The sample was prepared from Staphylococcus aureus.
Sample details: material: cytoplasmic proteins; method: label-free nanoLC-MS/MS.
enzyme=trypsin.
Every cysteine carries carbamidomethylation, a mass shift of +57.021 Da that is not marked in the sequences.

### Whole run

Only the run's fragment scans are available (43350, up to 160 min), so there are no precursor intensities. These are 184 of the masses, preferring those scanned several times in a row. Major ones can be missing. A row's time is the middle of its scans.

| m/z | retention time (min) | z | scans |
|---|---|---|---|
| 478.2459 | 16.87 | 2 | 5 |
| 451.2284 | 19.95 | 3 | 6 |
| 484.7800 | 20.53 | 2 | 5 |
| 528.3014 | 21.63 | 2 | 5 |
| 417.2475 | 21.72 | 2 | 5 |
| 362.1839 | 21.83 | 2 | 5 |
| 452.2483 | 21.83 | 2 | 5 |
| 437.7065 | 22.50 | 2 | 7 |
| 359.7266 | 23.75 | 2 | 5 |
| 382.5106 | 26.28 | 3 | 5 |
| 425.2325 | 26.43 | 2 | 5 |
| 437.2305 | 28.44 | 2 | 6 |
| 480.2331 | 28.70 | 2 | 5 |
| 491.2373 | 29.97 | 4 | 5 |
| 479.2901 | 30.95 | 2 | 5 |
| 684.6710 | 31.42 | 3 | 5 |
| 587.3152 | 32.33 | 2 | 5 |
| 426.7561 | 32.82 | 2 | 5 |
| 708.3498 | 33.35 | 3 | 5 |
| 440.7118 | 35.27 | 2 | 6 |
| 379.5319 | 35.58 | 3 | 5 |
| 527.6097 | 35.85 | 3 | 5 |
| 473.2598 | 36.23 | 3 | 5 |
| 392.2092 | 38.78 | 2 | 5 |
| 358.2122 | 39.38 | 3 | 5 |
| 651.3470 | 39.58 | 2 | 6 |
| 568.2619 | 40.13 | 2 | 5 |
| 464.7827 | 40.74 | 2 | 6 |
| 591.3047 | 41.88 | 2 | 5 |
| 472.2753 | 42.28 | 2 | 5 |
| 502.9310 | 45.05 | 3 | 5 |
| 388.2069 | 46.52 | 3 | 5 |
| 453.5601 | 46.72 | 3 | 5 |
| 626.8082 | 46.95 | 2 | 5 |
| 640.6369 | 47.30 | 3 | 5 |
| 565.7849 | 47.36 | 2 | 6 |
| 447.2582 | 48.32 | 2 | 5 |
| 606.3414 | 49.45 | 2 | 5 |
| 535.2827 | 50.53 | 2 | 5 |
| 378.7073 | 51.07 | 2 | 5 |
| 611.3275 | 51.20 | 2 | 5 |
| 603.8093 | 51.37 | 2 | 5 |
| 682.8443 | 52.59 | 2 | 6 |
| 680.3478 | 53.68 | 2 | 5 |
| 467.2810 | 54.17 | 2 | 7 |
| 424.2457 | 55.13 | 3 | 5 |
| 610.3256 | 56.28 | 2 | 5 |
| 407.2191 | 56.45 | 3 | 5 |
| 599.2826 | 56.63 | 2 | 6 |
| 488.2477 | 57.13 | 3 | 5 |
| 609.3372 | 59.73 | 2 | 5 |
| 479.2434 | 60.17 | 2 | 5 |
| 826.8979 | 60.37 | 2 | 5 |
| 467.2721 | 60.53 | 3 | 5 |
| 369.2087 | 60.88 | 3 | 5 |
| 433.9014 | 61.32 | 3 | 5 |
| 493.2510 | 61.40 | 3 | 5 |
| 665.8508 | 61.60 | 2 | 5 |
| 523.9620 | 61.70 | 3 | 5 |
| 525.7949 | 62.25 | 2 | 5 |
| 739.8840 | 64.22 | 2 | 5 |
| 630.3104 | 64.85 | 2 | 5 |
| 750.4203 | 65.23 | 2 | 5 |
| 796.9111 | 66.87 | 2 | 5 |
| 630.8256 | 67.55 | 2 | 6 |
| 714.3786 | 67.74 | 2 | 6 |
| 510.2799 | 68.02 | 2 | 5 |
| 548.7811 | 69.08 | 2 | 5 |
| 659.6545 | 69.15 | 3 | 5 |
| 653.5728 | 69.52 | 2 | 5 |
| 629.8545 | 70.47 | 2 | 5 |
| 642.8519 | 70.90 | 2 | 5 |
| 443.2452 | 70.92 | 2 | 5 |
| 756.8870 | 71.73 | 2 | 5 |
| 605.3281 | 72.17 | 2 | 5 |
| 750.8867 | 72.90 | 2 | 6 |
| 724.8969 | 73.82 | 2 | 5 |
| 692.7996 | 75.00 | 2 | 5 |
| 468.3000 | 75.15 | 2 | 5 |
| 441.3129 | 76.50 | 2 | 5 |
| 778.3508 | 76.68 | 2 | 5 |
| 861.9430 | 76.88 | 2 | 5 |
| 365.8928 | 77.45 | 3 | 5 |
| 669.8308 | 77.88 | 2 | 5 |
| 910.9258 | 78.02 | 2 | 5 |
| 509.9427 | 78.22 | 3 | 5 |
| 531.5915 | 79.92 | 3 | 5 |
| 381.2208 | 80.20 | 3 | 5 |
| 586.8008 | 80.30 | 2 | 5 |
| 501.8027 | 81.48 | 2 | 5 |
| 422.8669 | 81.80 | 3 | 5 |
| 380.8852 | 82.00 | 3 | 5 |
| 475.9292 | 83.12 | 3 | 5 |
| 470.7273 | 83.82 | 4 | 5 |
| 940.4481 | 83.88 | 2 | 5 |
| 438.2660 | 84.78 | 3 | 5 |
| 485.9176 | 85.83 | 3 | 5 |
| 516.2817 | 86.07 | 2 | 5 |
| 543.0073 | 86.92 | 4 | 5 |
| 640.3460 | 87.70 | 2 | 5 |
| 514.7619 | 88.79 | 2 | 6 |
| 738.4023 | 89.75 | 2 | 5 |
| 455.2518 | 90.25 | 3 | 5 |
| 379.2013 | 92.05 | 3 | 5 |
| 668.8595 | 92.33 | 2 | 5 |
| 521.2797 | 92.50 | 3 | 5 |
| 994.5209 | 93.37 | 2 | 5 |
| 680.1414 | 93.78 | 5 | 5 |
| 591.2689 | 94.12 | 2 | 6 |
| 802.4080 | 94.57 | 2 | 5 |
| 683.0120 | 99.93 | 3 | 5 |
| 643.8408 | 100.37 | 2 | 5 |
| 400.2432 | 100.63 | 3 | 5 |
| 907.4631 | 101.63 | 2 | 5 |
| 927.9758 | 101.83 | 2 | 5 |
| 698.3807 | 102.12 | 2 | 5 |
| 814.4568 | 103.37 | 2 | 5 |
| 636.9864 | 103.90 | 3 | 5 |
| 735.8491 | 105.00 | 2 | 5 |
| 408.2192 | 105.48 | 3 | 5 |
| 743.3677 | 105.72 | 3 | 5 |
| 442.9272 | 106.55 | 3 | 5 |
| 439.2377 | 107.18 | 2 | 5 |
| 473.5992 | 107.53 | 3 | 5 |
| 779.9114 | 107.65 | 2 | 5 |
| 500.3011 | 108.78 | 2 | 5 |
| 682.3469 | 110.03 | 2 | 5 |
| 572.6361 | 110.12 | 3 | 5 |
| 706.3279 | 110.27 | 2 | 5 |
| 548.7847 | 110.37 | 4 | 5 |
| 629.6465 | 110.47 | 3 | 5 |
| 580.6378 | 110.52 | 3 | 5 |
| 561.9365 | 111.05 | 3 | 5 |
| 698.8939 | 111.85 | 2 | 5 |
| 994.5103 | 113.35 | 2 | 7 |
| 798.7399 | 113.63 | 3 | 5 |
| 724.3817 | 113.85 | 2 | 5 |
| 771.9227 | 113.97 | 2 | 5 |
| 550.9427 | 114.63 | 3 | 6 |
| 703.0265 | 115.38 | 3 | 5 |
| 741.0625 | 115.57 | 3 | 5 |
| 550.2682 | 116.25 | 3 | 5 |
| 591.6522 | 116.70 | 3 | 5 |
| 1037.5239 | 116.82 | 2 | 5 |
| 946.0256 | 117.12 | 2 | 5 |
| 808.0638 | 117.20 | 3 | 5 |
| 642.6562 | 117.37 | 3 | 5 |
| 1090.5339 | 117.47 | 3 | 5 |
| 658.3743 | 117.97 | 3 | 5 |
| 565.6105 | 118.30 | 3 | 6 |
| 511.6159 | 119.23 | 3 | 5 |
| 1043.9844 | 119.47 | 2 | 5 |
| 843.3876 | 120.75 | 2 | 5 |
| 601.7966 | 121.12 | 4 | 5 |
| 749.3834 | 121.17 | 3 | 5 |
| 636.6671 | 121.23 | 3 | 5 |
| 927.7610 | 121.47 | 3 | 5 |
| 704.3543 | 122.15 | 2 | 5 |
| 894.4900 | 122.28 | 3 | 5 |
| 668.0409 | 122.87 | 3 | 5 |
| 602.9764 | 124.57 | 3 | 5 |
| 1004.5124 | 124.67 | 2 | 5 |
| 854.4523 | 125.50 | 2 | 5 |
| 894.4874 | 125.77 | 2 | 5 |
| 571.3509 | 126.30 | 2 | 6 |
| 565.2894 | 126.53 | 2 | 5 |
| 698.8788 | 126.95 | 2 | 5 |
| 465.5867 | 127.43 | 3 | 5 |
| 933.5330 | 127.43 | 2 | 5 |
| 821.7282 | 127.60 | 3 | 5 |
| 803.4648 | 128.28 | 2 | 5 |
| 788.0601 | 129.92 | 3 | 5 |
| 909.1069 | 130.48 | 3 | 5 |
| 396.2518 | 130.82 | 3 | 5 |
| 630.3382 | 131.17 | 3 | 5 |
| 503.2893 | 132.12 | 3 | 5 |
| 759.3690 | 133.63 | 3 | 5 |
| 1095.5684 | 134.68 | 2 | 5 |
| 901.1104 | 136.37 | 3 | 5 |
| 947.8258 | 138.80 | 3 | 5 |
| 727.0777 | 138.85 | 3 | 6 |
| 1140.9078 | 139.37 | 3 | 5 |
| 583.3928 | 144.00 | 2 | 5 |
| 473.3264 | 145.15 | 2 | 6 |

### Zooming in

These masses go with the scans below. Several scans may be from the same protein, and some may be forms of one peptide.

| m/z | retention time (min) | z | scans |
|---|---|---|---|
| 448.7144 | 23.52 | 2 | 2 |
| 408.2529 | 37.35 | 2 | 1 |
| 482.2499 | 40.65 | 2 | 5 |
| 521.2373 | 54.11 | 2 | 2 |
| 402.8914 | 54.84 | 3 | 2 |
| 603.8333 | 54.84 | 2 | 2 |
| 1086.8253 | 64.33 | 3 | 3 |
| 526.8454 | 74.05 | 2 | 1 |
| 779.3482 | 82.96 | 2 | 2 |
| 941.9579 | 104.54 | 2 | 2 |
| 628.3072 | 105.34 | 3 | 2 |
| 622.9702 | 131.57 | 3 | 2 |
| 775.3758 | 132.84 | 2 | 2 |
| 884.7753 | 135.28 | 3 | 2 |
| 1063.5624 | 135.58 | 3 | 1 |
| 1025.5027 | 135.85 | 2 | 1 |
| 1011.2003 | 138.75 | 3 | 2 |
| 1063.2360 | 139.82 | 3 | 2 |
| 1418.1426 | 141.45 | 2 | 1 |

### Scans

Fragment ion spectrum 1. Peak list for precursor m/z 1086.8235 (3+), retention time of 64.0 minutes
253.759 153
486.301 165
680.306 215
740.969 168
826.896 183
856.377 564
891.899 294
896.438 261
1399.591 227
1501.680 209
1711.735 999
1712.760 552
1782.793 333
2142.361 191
Putative IDs:
1) NTEKEETTQTQSVAPNTGEEGMSSASTQSTK 60%
2) something else 40%
From: Membrane spanning protein (ERS391062_01168, A0AB72YTJ2), if the peptide is right
Peak assignments:
mz,ion
896.44,y9
1399.59,y14
1711.74,y17
856.38,y17^2+
1782.79,y18
891.90,y18^2+
680.31,b12-H2O^2+

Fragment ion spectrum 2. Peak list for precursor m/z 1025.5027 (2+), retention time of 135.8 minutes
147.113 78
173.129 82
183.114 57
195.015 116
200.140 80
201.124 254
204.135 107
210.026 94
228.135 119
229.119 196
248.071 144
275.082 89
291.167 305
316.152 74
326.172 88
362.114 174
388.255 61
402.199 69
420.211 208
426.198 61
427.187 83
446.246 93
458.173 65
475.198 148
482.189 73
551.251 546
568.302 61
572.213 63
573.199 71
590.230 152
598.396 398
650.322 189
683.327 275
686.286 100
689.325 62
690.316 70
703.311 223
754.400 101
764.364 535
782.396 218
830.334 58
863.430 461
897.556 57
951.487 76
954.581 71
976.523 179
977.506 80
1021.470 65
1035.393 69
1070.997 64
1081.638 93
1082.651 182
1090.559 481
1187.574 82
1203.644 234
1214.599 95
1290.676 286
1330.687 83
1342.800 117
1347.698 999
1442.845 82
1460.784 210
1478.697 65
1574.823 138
Putative IDs:
1) DISCNLGSLNIVNVMESGK 99%
From: Ribonucleoside-diphosphate reductase (nrdE, A0A0U1MGD0)
Peak assignments:
mz,ion
147.11,y1
204.14,y2
291.17,y3
420.21,y4
551.25,y5
650.32,y6
764.36,y7
863.43,y8
976.52,y9
1090.56,y10
1203.64,y11
1290.68,y12
1347.70,y13
1460.78,y14
1574.82,y15
229.12,b2
316.15,b3
590.23,b5
703.31,b6
1187.57,b11
402.20,y4-H2O
458.17,b4-H2O
572.21,b5-H2O
573.20,b5-NH3
686.29,b6-NH3
830.33,b8-NH3
201.12,a2
200.14,int NL-CO
228.14,int NL
248.07,int SC
275.08,int CN
362.11,int SCN
475.20,int ISCN

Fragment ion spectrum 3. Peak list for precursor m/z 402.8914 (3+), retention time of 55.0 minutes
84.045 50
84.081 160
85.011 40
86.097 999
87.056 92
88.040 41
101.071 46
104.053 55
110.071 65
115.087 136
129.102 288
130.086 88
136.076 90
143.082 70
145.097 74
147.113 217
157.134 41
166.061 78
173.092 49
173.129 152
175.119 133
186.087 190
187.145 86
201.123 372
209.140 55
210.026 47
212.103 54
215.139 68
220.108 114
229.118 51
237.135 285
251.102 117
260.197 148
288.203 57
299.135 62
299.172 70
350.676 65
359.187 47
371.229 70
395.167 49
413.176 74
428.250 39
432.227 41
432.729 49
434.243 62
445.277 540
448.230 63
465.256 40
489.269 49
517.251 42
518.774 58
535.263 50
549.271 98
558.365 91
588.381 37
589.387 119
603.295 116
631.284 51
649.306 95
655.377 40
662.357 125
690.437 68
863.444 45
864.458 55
Putative IDs:
1) VHPNSNIGQIK 99%
From: Ribonucleoside-diphosphate reductase (nrdE, A0A0U1MGD0)
Peak assignments:
mz,ion
147.11,y1
260.20,y2
445.28,y4
558.37,y5
237.14,b2
448.23,b4
535.26,b5
649.31,b6
129.10,y1-H2O
130.09,y1-NH3
371.23,y3-NH3
428.25,y4-NH3
655.38,y6-NH3
517.25,b5-H2O
209.14,a2
186.09,int GQ
212.10,int PN
299.14,int PNS
299.17,int IGQ
413.18,int PNSN
84.05,Imm-Q-NH3
84.08,Imm-K-NH3
86.10,Imm-L/I
87.06,Imm-N
101.07,Imm-Q
110.07,Imm-H

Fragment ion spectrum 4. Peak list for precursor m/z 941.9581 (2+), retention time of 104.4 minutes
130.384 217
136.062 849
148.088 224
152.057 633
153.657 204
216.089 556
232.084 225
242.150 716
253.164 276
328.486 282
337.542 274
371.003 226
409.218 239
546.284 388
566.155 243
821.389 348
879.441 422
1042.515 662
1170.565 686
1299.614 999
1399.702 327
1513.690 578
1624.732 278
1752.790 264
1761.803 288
Putative IDs:
1) LQQDVEQYGLYHAYR 99%
From: Ribonucleoside-diphosphate reductase (nrdE, A0A0U1MGD0)
Peak assignments:
mz,ion
409.22,y3
546.28,y4
879.44,y7
1042.52,y8
1170.57,y9
1299.61,y10
1513.69,y12
821.39,y13^2+
242.15,b2
1624.73,y13-NH3
1752.79,y14-NH3

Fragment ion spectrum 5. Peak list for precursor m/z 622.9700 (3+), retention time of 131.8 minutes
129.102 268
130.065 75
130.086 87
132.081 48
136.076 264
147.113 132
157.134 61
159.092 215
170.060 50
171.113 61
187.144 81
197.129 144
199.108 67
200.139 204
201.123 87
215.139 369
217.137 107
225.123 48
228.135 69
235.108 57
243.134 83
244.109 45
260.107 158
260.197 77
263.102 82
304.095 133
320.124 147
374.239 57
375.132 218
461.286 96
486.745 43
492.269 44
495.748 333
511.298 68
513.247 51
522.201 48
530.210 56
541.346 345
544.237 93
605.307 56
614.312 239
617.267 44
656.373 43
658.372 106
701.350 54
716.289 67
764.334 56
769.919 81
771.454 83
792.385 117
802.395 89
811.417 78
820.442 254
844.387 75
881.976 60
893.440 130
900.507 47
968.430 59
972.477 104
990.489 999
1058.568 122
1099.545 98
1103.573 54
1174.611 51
Putative IDs:
1) ELFDGMAIPTSEDWKK 99%
From: Ribonucleoside-diphosphate reductase (nrdE, A0A0U1MGD0)
Peak assignments:
mz,ion
147.11,y1
461.29,y3
792.39,y6
893.44,y7
990.49,y8
495.75,y8^2+
1103.57,y9
1174.61,y10
243.13,b2
764.33,b7
129.10,y1-H2O
130.09,y1-NH3
972.48,y8-H2O
486.75,y8-H2O^2+
225.12,b2-H2O
544.24,b5-H2O
215.14,a2
260.11,int GMA
304.10,int DGM
320.12,int FDG
375.13,int DGMA
530.21,int PTSED
716.29,int PTSEDW
159.09,Imm-W

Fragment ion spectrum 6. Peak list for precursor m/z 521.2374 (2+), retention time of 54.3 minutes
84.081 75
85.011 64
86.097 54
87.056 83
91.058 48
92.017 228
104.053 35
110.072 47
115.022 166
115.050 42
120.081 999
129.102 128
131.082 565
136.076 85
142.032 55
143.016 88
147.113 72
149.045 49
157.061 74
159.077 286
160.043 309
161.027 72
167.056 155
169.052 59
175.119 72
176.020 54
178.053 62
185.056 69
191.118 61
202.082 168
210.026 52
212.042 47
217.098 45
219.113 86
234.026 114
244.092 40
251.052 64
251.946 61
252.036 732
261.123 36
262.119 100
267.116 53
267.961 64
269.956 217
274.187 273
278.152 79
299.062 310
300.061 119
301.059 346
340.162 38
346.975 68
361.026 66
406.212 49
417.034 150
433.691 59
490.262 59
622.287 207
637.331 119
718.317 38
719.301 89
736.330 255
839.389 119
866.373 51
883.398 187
Putative IDs:
1) SAFNTDQMK 99%
From: Ribonucleoside-diphosphate reductase (nrdE, A0A0U1MGD0)
Peak assignments:
mz,ion
147.11,y1
278.15,y2
406.21,y3
261.12,y4^2+
622.29,y5
736.33,y6
883.40,y7
159.08,b2
129.10,y1-H2O
718.32,y6-H2O
719.30,y6-NH3
866.37,y7-NH3
433.69,y7-NH3^2+
131.08,a2
84.08,Imm-K-NH3
87.06,Imm-N
104.05,Imm-M
120.08,Imm-F

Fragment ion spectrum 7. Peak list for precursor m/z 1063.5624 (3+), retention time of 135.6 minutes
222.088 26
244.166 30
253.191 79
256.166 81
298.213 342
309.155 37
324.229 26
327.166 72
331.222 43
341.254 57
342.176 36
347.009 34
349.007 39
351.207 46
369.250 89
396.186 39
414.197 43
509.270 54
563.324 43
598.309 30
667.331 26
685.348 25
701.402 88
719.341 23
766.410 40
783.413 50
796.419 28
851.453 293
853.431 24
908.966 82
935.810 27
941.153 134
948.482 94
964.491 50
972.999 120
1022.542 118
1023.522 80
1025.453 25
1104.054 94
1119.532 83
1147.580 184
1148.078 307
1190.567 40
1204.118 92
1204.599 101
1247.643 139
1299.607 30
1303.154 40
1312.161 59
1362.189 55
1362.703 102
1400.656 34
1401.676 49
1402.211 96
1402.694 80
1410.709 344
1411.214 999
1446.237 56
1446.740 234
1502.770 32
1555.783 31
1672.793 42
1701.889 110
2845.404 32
Putative IDs:
1) LAIAPTQSISYVQN[Deamidated]ATSSVMPIVDQIERR 99%
From: Ribonucleoside-diphosphate reductase (nrdE, A0A0U1MGD0)
Peak assignments:
mz,ion
331.22,y2
701.40,y5
351.21,y5^2+
563.32,y9^2+
1701.89,y15
851.45,y15^2+
908.97,y16^2+
973.00,y17^2+
1022.54,y18^2+
1104.05,y19^2+
1147.58,y20^2+
1204.12,y21^2+
1247.64,y22^2+
1362.19,y24^2+
1410.71,y25^2+
1446.24,y26^2+
1502.77,y27^2+
298.21,b3
369.25,b4
964.49,y17-NH3^2+
1303.15,y23-NH3^2+
1402.21,y25-NH3^2+
341.25,a4
256.17,int AIA
309.16,int PTQ-H2O
327.17,int PTQ
414.20,int PTQS
1148.08,y20^2+ 13C
1411.21,y25^2+ 13C

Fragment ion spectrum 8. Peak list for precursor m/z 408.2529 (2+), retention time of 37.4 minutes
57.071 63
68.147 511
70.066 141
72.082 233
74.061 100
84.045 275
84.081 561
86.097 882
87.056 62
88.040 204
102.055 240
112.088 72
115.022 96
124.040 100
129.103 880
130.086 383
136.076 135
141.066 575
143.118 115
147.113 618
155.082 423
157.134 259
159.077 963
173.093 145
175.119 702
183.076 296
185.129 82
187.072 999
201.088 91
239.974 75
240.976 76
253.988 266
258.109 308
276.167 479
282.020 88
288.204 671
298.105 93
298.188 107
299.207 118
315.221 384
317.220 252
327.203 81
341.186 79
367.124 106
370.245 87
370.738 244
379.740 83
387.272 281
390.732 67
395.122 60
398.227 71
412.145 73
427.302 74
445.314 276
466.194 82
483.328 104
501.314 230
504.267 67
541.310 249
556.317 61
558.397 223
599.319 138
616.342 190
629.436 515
Putative IDs:
1) GEAIKGIK 99%
From: Ribonucleoside-diphosphate reductase (nrdE, A0A0U1MGD0)
Peak assignments:
mz,ion
147.11,y1
317.22,y3
445.31,y4
558.40,y5
629.44,y6
315.22,y6^2+
379.74,y7^2+
187.07,b2
258.11,b3
556.32,b6
129.10,y1-H2O
130.09,y1-NH3
299.21,y3-H2O
427.30,y4-H2O
370.74,y7-H2O^2+
159.08,a2
370.25,int AIKG
84.05,Imm-E-H2O
84.08,Imm-K-NH3
86.10,Imm-L/I
102.06,Imm-E

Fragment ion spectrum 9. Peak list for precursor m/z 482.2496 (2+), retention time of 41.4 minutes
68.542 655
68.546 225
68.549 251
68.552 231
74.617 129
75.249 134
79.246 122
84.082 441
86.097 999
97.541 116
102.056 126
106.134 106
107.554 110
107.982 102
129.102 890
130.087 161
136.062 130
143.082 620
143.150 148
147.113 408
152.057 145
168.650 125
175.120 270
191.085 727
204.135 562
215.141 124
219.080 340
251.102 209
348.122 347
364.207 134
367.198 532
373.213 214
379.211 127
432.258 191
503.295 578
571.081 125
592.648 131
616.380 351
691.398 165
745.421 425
Putative IDs:
1) SMEIAKER 99%
From: Ribonucleoside-diphosphate reductase (nrdE, A0A0U1MGD0)
Peak assignments:
mz,ion
175.12,y1
432.26,y3
503.30,y4
616.38,y5
745.42,y6
373.21,y6^2+
219.08,b2
348.12,b3
364.21,y6-H2O^2+
191.09,a2
84.08,Imm-K-NH3
86.10,Imm-L/I
102.06,Imm-E

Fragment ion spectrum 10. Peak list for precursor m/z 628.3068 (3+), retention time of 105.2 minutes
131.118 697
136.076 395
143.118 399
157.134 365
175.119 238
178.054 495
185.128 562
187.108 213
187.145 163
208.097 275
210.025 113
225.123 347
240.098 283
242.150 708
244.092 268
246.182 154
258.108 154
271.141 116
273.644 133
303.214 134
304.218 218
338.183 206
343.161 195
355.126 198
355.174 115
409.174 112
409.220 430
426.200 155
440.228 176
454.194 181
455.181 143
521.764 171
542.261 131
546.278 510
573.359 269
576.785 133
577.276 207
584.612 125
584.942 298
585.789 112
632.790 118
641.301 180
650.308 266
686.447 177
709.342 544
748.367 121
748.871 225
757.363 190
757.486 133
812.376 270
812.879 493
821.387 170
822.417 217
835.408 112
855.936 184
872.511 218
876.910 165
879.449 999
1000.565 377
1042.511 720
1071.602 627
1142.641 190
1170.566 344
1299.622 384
Same neutral mass as scan 4, at another charge. Recurring here: that scan's b2, y3, y4, y7, y8, y9, y10 and y13^2+.
Putative IDs:
1) LQQDVEQYGLYHAYR 99%
From: Ribonucleoside-diphosphate reductase (nrdE, A0A0U1MGD0)
Peak assignments:
mz,ion
175.12,y1
338.18,y2
409.22,y3
546.28,y4
273.64,y4^2+
709.34,y5
355.17,y5^2+
879.45,y7
440.23,y7^2+
1042.51,y8
521.76,y8^2+
1170.57,y9
585.79,y9^2+
1299.62,y10
650.31,y10^2+
757.36,y12^2+
821.39,y13^2+
242.15,b2
577.28,y9-NH3^2+
641.30,y10-H2O^2+
812.38,y13-H2O^2+
812.88,y13-NH3^2+
876.91,y14-NH3^2+
225.12,b2-NH3
240.10,int EQ-H2O
244.09,int QD
258.11,int EQ
343.16,int QDV
136.08,Imm-Y

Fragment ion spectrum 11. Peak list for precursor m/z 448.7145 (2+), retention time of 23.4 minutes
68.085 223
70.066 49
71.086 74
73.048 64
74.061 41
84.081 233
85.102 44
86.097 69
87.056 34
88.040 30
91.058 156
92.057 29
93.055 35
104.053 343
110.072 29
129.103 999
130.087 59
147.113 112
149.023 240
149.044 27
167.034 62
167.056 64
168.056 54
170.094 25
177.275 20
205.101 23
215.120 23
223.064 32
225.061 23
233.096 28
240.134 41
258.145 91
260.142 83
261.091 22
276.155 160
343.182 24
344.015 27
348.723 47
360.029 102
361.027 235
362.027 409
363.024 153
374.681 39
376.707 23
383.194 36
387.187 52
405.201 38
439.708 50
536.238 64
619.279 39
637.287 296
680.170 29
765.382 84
Putative IDs:
1) MKTMEEK 99%
From: Ribonucleoside-diphosphate reductase (nrdE, A0A0U1MGD0)
Peak assignments:
mz,ion
147.11,y1
276.16,y2
405.20,y3
536.24,y4
637.29,y5
765.38,y6
383.19,y6^2+
260.14,b2
129.10,y1-H2O
130.09,y1-NH3
258.15,y2-H2O
387.19,y3-H2O
619.28,y5-H2O
374.68,y6-NH3^2+
343.18,b3-H2O
439.71,precursor-H2O^2+
74.06,Imm-T
84.08,Imm-K-NH3
104.05,Imm-M

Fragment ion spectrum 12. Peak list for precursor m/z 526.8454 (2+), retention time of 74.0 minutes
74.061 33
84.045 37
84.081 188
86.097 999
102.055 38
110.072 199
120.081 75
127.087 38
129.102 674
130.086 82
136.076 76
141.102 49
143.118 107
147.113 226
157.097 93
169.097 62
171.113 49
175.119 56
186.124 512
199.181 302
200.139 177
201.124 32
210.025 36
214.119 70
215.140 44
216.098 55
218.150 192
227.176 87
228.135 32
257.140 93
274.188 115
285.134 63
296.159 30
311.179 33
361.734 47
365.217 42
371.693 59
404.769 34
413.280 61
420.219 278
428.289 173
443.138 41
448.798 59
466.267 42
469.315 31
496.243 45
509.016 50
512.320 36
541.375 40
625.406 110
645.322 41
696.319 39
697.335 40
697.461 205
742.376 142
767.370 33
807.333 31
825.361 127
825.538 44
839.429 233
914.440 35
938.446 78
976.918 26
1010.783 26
Putative IDs:
1) GVAKGVLPIAK 99%
From: Ribonucleoside-diphosphate reductase (nrdE, A0A0U1MGD0)
Peak assignments:
mz,ion
147.11,y1
218.15,y2
428.29,y4
541.38,y5
697.46,y7
413.28,y8^2+
448.80,y9^2+
157.10,b2
228.14,b3
512.32,b6
625.41,b7
361.73,b8^2+
130.09,y1-NH3
201.12,y2-NH3
404.77,y8-NH3^2+
129.10,a2
200.14,a3
143.12,int VA-CO
171.11,int VA
186.12,int KG
84.08,Imm-K-NH3
86.10,Imm-L/I
Further peaks fit a co-eluting peptide: ILEDDTFAK/2 at m/z 526.27, with b2 227.18, y3 365.22, y4 466.27, y6 696.32, y7 825.36, y8 938.45

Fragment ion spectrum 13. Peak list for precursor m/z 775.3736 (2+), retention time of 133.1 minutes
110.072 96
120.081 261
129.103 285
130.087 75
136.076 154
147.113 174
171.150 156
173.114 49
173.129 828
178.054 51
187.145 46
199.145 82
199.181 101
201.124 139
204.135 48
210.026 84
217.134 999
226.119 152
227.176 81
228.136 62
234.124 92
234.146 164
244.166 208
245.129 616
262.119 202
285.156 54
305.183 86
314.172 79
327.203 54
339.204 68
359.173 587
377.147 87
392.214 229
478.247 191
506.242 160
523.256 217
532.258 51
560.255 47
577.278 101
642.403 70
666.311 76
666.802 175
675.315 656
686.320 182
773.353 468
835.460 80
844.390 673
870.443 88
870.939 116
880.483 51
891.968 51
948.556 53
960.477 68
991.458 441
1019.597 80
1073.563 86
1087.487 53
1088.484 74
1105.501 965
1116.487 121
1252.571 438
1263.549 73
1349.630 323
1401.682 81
Putative IDs:
1) SIPFNFASYMSASK 99%
From: Ribonucleoside-diphosphate reductase (nrdE, A0A0U1MGD0)
Peak assignments:
mz,ion
147.11,y1
234.15,y2
305.18,y3
392.21,y4
523.26,y5
686.32,y6
773.35,y7
844.39,y8
991.46,y9
1105.50,y10
1252.57,y11
1349.63,y12
675.32,y12^2+
201.12,b2
129.10,y1-H2O
130.09,y1-NH3
1087.49,y10-H2O
1088.48,y10-NH3
666.31,y12-H2O^2+
666.80,y12-NH3^2+
173.13,a2
217.13,int PF-CO
234.12,int FN-CO
245.13,int PF
262.12,int FN
359.17,int PFN
377.15,int MSAS
506.24,int PFNF
577.28,int PFNFA
120.08,Imm-F
136.08,Imm-Y

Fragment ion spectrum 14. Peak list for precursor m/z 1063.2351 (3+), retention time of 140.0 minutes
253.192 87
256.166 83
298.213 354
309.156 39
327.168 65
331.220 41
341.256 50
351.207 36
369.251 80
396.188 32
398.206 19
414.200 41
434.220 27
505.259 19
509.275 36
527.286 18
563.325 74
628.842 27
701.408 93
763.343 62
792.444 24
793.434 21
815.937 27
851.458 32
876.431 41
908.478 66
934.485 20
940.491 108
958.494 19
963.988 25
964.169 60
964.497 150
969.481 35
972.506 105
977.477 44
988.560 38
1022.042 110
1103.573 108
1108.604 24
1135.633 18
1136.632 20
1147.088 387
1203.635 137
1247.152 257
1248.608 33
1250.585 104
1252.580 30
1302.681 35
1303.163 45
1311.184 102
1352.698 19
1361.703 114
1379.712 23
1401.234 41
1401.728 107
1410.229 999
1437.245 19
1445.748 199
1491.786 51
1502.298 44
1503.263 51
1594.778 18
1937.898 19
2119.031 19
Compared with scan 7, the neutral mass is about 0.98 Da lighter. The peaks in common include scan 7's b3, b4, y2, y5, y5^2+, y9^2+ and y15^2+. Shifted by that mass, divided by the ion's charge: scan 7's y16^2+ to 908.48, y17^2+ to 972.51, y18^2+ to 1022.04, y19^2+ to 1103.57, y20^2+ to 1147.09.
Putative IDs:
1) LAIAPTQSISYVQNATSSVMPIVDQIERR 99%
From: Ribonucleoside-diphosphate reductase (nrdE, A0A0U1MGD0)
Peak assignments:
mz,ion
331.22,y2
701.41,y5
351.21,y5^2+
563.33,y9^2+
628.84,y10^2+
815.94,y14^2+
851.46,y15^2+
908.48,y16^2+
972.51,y17^2+
1022.04,y18^2+
1103.57,y19^2+
1147.09,y20^2+
1203.64,y21^2+
1247.15,y22^2+
1311.18,y23^2+
1361.70,y24^2+
1410.23,y25^2+
1445.75,y26^2+
964.17,y26^3+
1502.30,y27^2+
298.21,b3
369.25,b4
963.99,y17-NH3^2+
1352.70,y24-H2O^2+
1401.23,y25-H2O^2+
1401.73,y25-NH3^2+
1437.25,y26-NH3^2+
341.26,a4
256.17,int AIA
309.16,int PTQ-H2O
327.17,int PTQ
398.21,int APTQ
414.20,int PTQS
527.29,int PTQSI
964.50,y26^3+ 13C
Further peaks fit a co-eluting peptide: NLGIHVASPVFDGANDDDVWSTIEEAGMAR/3 at m/z 1062.83, with y4 434.22, y5 505.26, y7 763.34, b8 792.44, y8 876.43, y9 977.48, b10 988.56, b11 1135.63, y11 1250.59

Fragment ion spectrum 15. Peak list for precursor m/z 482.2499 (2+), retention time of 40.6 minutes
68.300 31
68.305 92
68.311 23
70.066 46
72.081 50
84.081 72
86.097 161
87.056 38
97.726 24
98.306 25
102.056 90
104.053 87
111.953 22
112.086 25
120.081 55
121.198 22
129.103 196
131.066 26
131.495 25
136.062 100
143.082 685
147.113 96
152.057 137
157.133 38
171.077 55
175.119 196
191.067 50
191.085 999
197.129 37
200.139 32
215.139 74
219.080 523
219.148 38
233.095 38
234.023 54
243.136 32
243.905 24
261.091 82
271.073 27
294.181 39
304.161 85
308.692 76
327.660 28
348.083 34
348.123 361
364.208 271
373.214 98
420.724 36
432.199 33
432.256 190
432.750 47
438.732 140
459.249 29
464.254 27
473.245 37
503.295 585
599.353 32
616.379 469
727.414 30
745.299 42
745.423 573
Same precursor as scan 9. The peaks in common include scan 9's b2, b3, y1, y3, y4, y5, y6 and y6^2+.
Putative IDs:
1) SMEIAKER 99%
From: Ribonucleoside-diphosphate reductase (nrdE, A0A0U1MGD0)
Peak assignments:
mz,ion
175.12,y1
304.16,y2
432.26,y3
503.30,y4
616.38,y5
308.69,y5^2+
745.42,y6
373.21,y6^2+
438.73,y7^2+
219.08,b2
348.12,b3
599.35,y5-NH3
727.41,y6-H2O
364.21,y6-H2O^2+
191.09,a2
473.25,precursor-H2O^2+
200.14,int AK
215.14,int EI-CO
233.10,int ME-CO
243.14,int EI
261.09,int ME
84.08,Imm-K-NH3
86.10,Imm-L/I
102.06,Imm-E
104.05,Imm-M
112.09,Imm-R-NH3

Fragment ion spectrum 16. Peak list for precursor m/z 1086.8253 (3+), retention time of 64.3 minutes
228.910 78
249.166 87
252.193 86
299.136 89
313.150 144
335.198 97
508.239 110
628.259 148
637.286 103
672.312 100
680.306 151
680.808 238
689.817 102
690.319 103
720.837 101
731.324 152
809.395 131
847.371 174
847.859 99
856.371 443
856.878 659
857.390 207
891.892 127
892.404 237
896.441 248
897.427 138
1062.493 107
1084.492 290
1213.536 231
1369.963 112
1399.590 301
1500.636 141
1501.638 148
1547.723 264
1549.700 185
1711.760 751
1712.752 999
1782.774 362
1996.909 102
Putative IDs:
1) NTEKEETTQTQSVAPNTGEEGMSSASTQSTK 90%
From: Membrane spanning protein (ERS391062_01168, A0AB72YTJ2)
Peak assignments:
mz,ion
335.20,y3
809.40,y8
896.44,y9
1084.49,y11
1213.54,y12
1399.59,y14
1500.64,y15
1711.76,y17
856.37,y17^2+
1782.77,y18
891.89,y18^2+
731.32,b6
1547.72,b14
847.37,y17-H2O^2+
847.86,y17-NH3^2+
637.29,b11-NH3^2+
680.31,b12-H2O^2+
680.81,b12-NH3^2+
313.15,int PNT
628.26,int PNTGEE
856.88,y17^2+ 13C
1501.64,y15 13C
1712.75,y17 13C

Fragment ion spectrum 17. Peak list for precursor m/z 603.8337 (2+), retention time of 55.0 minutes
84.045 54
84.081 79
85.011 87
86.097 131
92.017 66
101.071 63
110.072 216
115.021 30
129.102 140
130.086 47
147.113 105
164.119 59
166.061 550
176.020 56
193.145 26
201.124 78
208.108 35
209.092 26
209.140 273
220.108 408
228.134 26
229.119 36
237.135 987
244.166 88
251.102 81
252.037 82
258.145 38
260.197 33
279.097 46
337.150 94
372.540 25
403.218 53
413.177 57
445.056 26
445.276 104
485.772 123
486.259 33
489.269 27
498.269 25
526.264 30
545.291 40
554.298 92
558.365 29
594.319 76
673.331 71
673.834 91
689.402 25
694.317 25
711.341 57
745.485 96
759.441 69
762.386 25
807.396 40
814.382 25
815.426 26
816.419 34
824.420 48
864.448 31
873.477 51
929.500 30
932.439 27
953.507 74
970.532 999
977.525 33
Same neutral mass as scan 3, in a different charge state and at about the same time. The peaks in common include scan 3's b2, y1, y2, y4 and y5.
Putative IDs:
1) VHPNSNIGQIK 99%
From: Ribonucleoside-diphosphate reductase (nrdE, A0A0U1MGD0)
Peak assignments:
mz,ion
147.11,y1
260.20,y2
445.28,y4
558.37,y5
759.44,y7
873.48,y8
970.53,y9
485.77,y9^2+
554.30,y10^2+
237.14,b2
762.39,b7
129.10,y1-H2O
130.09,y1-NH3
953.51,y9-NH3
545.29,y10-H2O^2+
209.14,a2
228.13,int NI
413.18,int PNSN
526.26,int PNSNI
84.05,Imm-Q-NH3
84.08,Imm-K-NH3
86.10,Imm-L/I
101.07,Imm-Q
110.07,Imm-H

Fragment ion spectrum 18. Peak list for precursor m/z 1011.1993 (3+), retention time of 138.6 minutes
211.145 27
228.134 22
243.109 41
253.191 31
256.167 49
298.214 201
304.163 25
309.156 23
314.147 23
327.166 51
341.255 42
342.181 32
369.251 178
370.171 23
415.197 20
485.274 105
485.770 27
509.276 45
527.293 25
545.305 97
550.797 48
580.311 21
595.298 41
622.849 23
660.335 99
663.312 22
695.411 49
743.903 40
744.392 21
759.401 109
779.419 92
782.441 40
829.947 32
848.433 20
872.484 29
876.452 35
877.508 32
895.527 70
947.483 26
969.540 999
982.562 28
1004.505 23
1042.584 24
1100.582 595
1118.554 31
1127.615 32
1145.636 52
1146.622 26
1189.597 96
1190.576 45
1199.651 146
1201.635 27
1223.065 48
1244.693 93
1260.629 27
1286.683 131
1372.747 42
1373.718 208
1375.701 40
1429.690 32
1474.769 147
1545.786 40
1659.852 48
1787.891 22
Relative to scan 14, this peptide measures about 156.11 Da lighter. Recurring here: that scan's b3 and b4. Moved by the same mass, divided by the ion's charge: scan 14's y5 to 545.31 (y4 here), y9^2+ to 485.27 (y8^2+ here), y10^2+ to 550.80 (y9^2+ here).
Putative IDs:
1) LAIAPTQSISYVQNATSSVMPIVDQIER 99%
From: Ribonucleoside-diphosphate reductase (nrdE, A0A0U1MGD0)
Peak assignments:
mz,ion
304.16,y2
545.31,y4
660.34,y5
759.40,y6
872.48,y7
969.54,y8
485.27,y8^2+
1100.58,y9
550.80,y9^2+
1199.65,y10
1286.68,y11
1373.72,y12
1474.77,y13
1545.79,y14
1659.85,y15
1787.89,y16
298.21,b3
369.25,b4
695.41,b7
782.44,b8
895.53,b9
982.56,b10
1244.69,b12
1372.75,b13
527.29,y4-H2O
1127.62,b11-H2O
341.26,a4
211.15,int PI
228.13,int VQ
243.11,int QN
256.17,int AIA
309.16,int PTQ-H2O
314.15,int QNA
327.17,int PTQ
342.18,int VQN
415.20,int QNAT

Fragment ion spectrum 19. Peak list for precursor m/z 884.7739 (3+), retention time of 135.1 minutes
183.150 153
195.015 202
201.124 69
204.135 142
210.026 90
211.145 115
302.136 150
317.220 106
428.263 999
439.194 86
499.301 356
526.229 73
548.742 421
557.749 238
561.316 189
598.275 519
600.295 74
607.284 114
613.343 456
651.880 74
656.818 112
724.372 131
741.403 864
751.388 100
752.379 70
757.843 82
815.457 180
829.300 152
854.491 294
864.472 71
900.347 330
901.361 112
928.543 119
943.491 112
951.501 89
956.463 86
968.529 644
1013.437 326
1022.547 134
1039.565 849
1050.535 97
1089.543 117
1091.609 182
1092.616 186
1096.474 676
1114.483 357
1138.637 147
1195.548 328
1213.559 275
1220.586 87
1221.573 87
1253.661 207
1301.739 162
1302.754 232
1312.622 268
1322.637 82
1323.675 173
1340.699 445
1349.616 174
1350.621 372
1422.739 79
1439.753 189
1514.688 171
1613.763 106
Putative IDs:
1) DSVHSGMDALTVVSDVANIQNAPGVR 99%
From: Ribonucleoside-diphosphate reductase (nrdE, A0A0U1MGD0)
Peak assignments:
mz,ion
428.26,y4
499.30,y5
613.34,y6
741.40,y7
854.49,y8
968.53,y9
1039.57,y10
1138.64,y11
1253.66,y12
1340.70,y13
1439.75,y14
302.14,b3
439.19,b4
526.23,b5
900.35,b9
1013.44,b10
1114.48,b11
557.75,b11^2+
1213.56,b12
607.28,b12^2+
1312.62,b13
656.82,b13^2+
1514.69,b15
757.84,b15^2+
1613.76,b16
956.46,b19^2+
724.37,y7-NH3
951.50,y9-NH3
1022.55,y10-NH3
561.32,y11-NH3^2+
1323.68,y13-NH3
1422.74,y14-NH3
1096.47,b11-H2O
548.74,b11-H2O^2+
1195.55,b12-H2O
598.28,b12-H2O^2+
201.12,int TV

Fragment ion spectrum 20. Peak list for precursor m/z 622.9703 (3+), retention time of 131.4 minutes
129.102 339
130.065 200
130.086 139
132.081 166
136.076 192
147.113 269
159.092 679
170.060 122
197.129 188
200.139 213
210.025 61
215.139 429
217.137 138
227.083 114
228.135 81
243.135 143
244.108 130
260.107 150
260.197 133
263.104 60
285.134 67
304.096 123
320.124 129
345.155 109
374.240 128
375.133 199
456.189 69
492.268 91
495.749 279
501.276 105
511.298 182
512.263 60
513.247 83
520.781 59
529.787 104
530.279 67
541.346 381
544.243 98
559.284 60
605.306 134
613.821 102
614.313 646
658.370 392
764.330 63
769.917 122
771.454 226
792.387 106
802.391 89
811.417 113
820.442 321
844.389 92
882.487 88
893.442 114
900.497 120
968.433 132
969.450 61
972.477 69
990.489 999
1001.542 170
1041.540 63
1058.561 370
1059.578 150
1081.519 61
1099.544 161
Same precursor as scan 5 and at about the same time. Shared peaks include scan 5's b2, b7, y1, y6, y7, y8 and y8^2+.
Putative IDs:
1) ELFDGMAIPTSEDWKK 90%
From: Ribonucleoside-diphosphate reductase (nrdE, A0A0U1MGD0)
Peak assignments:
mz,ion
147.11,y1
792.39,y6
893.44,y7
990.49,y8
495.75,y8^2+
243.14,b2
764.33,b7
129.10,y1-H2O
130.09,y1-NH3
559.28,y4-NH3
972.48,y8-H2O
544.24,b5-H2O
215.14,a2
260.11,int GMA
304.10,int DGM
320.12,int FDG
375.13,int DGMA
159.09,Imm-W

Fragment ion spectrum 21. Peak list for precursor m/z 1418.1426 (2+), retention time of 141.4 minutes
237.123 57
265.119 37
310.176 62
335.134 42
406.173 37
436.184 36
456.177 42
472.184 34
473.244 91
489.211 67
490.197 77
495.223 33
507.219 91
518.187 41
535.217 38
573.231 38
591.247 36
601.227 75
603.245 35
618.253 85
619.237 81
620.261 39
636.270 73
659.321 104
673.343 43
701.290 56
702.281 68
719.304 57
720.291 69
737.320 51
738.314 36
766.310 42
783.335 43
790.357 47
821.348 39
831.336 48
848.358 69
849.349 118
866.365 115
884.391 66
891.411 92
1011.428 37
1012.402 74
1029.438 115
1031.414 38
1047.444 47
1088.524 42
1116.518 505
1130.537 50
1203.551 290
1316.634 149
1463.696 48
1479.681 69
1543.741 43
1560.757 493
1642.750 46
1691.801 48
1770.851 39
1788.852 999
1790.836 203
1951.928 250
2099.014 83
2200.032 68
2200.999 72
Putative IDs:
1) TYGNAETFYPMPFLSPQTMWYYK 99%
From: Ribonucleoside-diphosphate reductase (nrdE, A0A0U1MGD0)
Peak assignments:
mz,ion
310.18,y2
473.24,y3
659.32,y4
790.36,y5
891.41,y6
1116.52,y8
1203.55,y9
1316.63,y10
1463.70,y11
1560.76,y12
1691.80,y13
1788.85,y14
1951.93,y15
2099.01,y16
2200.03,y17
265.12,b2
436.18,b4
507.22,b5
636.27,b6
737.32,b7
884.39,b8
1047.44,b9
1543.74,y12-NH3
1770.85,y14-H2O
489.21,b5-H2O
490.20,b5-NH3
618.25,b6-H2O
619.24,b6-NH3
719.30,b7-H2O
720.29,b7-NH3
866.37,b8-H2O
1029.44,b9-H2O
237.12,a2
335.13,int YGN
406.17,int YGNA
673.34,int PMPFLS

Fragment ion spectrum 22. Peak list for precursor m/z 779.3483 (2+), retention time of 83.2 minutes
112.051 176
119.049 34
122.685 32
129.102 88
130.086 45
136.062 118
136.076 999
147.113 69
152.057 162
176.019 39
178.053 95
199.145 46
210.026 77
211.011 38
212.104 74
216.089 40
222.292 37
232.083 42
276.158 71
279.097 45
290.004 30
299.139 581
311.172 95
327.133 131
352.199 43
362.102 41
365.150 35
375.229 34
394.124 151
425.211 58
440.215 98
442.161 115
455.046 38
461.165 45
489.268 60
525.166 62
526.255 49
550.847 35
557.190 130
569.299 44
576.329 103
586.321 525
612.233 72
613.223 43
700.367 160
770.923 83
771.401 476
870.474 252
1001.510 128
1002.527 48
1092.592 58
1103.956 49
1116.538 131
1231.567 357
Putative IDs:
1) YYDDMVANPNVEK 99%
From: Ribonucleoside-diphosphate reductase (nrdE, A0A0U1MGD0)
Peak assignments:
mz,ion
147.11,y1
276.16,y2
375.23,y3
489.27,y4
586.32,y5
700.37,y6
771.40,y7
870.47,y8
1001.51,y9
1116.54,y10
1231.57,y11
327.13,b2
442.16,b3
557.19,b4
129.10,y1-H2O
130.09,y1-NH3
569.30,y5-NH3
299.14,a2
212.10,int NP
279.10,int YD
311.17,int PNV
362.10,int DDM
394.12,int YDD
440.22,int PNVE
525.17,int YDDM
136.08,Imm-Y

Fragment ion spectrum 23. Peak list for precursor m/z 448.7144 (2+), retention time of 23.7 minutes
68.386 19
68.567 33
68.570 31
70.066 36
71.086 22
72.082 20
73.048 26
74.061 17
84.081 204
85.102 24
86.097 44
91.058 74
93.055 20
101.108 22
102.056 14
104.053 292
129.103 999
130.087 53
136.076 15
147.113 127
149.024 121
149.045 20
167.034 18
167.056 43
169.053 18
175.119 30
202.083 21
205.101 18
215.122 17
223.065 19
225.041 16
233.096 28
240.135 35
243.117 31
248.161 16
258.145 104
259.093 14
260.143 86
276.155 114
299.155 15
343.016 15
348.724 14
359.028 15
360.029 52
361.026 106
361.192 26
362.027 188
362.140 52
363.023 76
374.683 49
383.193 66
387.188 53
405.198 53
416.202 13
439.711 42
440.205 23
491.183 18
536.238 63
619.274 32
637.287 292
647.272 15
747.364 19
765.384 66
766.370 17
Same precursor as scan 11 and at about the same time. Shared peaks include scan 11's b2, y1, y2, y3, y4, y5, y6 and y6^2+.
Putative IDs:
1) MKTMEEK 99%
From: Ribonucleoside-diphosphate reductase (nrdE, A0A0U1MGD0)
Peak assignments:
mz,ion
147.11,y1
276.16,y2
405.20,y3
536.24,y4
637.29,y5
765.38,y6
383.19,y6^2+
260.14,b2
361.19,b3
129.10,y1-H2O
130.09,y1-NH3
258.15,y2-H2O
387.19,y3-H2O
619.27,y5-H2O
747.36,y6-H2O
374.68,y6-NH3^2+
243.12,b2-NH3
439.71,precursor-H2O^2+
440.21,precursor-NH3^2+
362.14,int TME
491.18,int TMEE
74.06,Imm-T
84.08,Imm-K-NH3
101.11,Imm-K
102.06,Imm-E
104.05,Imm-M

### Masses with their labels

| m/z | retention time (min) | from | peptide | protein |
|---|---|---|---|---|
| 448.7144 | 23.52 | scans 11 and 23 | MKTMEEK | nrdE |
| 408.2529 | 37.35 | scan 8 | GEAIKGIK | nrdE |
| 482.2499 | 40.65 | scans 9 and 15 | SMEIAKER | nrdE |
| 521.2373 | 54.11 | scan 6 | SAFNTDQMK | nrdE |
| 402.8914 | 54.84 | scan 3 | VHPNSNIGQIK | nrdE |
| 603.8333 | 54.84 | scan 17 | VHPNSNIGQIK | nrdE |
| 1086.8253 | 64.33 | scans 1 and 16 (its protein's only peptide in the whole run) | NTEKEETTQTQSVAPNTGEEGMSSASTQSTK | Membrane spanning protein (A0AB72YTJ2) (rests on one peptide) |
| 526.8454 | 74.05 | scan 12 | GVAKGVLPIAK | nrdE |
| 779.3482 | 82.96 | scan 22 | YYDDMVANPNVEK | nrdE |
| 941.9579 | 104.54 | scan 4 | LQQDVEQYGLYHAYR | nrdE |
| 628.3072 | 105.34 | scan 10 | LQQDVEQYGLYHAYR | nrdE |
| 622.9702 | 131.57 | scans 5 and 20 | ELFDGMAIPTSEDWKK | nrdE |
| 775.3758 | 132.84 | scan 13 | SIPFNFASYMSASK | nrdE |
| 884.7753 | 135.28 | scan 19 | DSVHSGMDALTVVSDVANIQNAPGVR | nrdE |
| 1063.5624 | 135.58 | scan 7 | LAIAPTQSISYVQN[Deamidated]ATSSVMPIVDQIERR | nrdE |
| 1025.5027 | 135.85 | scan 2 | DISCNLGSLNIVNVMESGK | nrdE |
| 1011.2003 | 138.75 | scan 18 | LAIAPTQSISYVQNATSSVMPIVDQIER | nrdE |
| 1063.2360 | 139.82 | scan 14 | LAIAPTQSISYVQNATSSVMPIVDQIERR | nrdE |
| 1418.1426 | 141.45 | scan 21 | TYGNAETFYPMPFLSPQTMWYYK | nrdE |

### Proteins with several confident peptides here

- Scans 2, 3, 4, 5, 6, 7, 8, 9, 10, 11, 12, 13, 14, 15, 17, 18, 19, 20, 21, 22 and 23: 15 peptides of Ribonucleoside-diphosphate reductase (nrdE, A0A0U1MGD0). These scans cover residues 1-7, 87-100, 211-229, 323-335, 368-378, 407-425, 428-453, 504-511 and 546-637 of its 701 residues.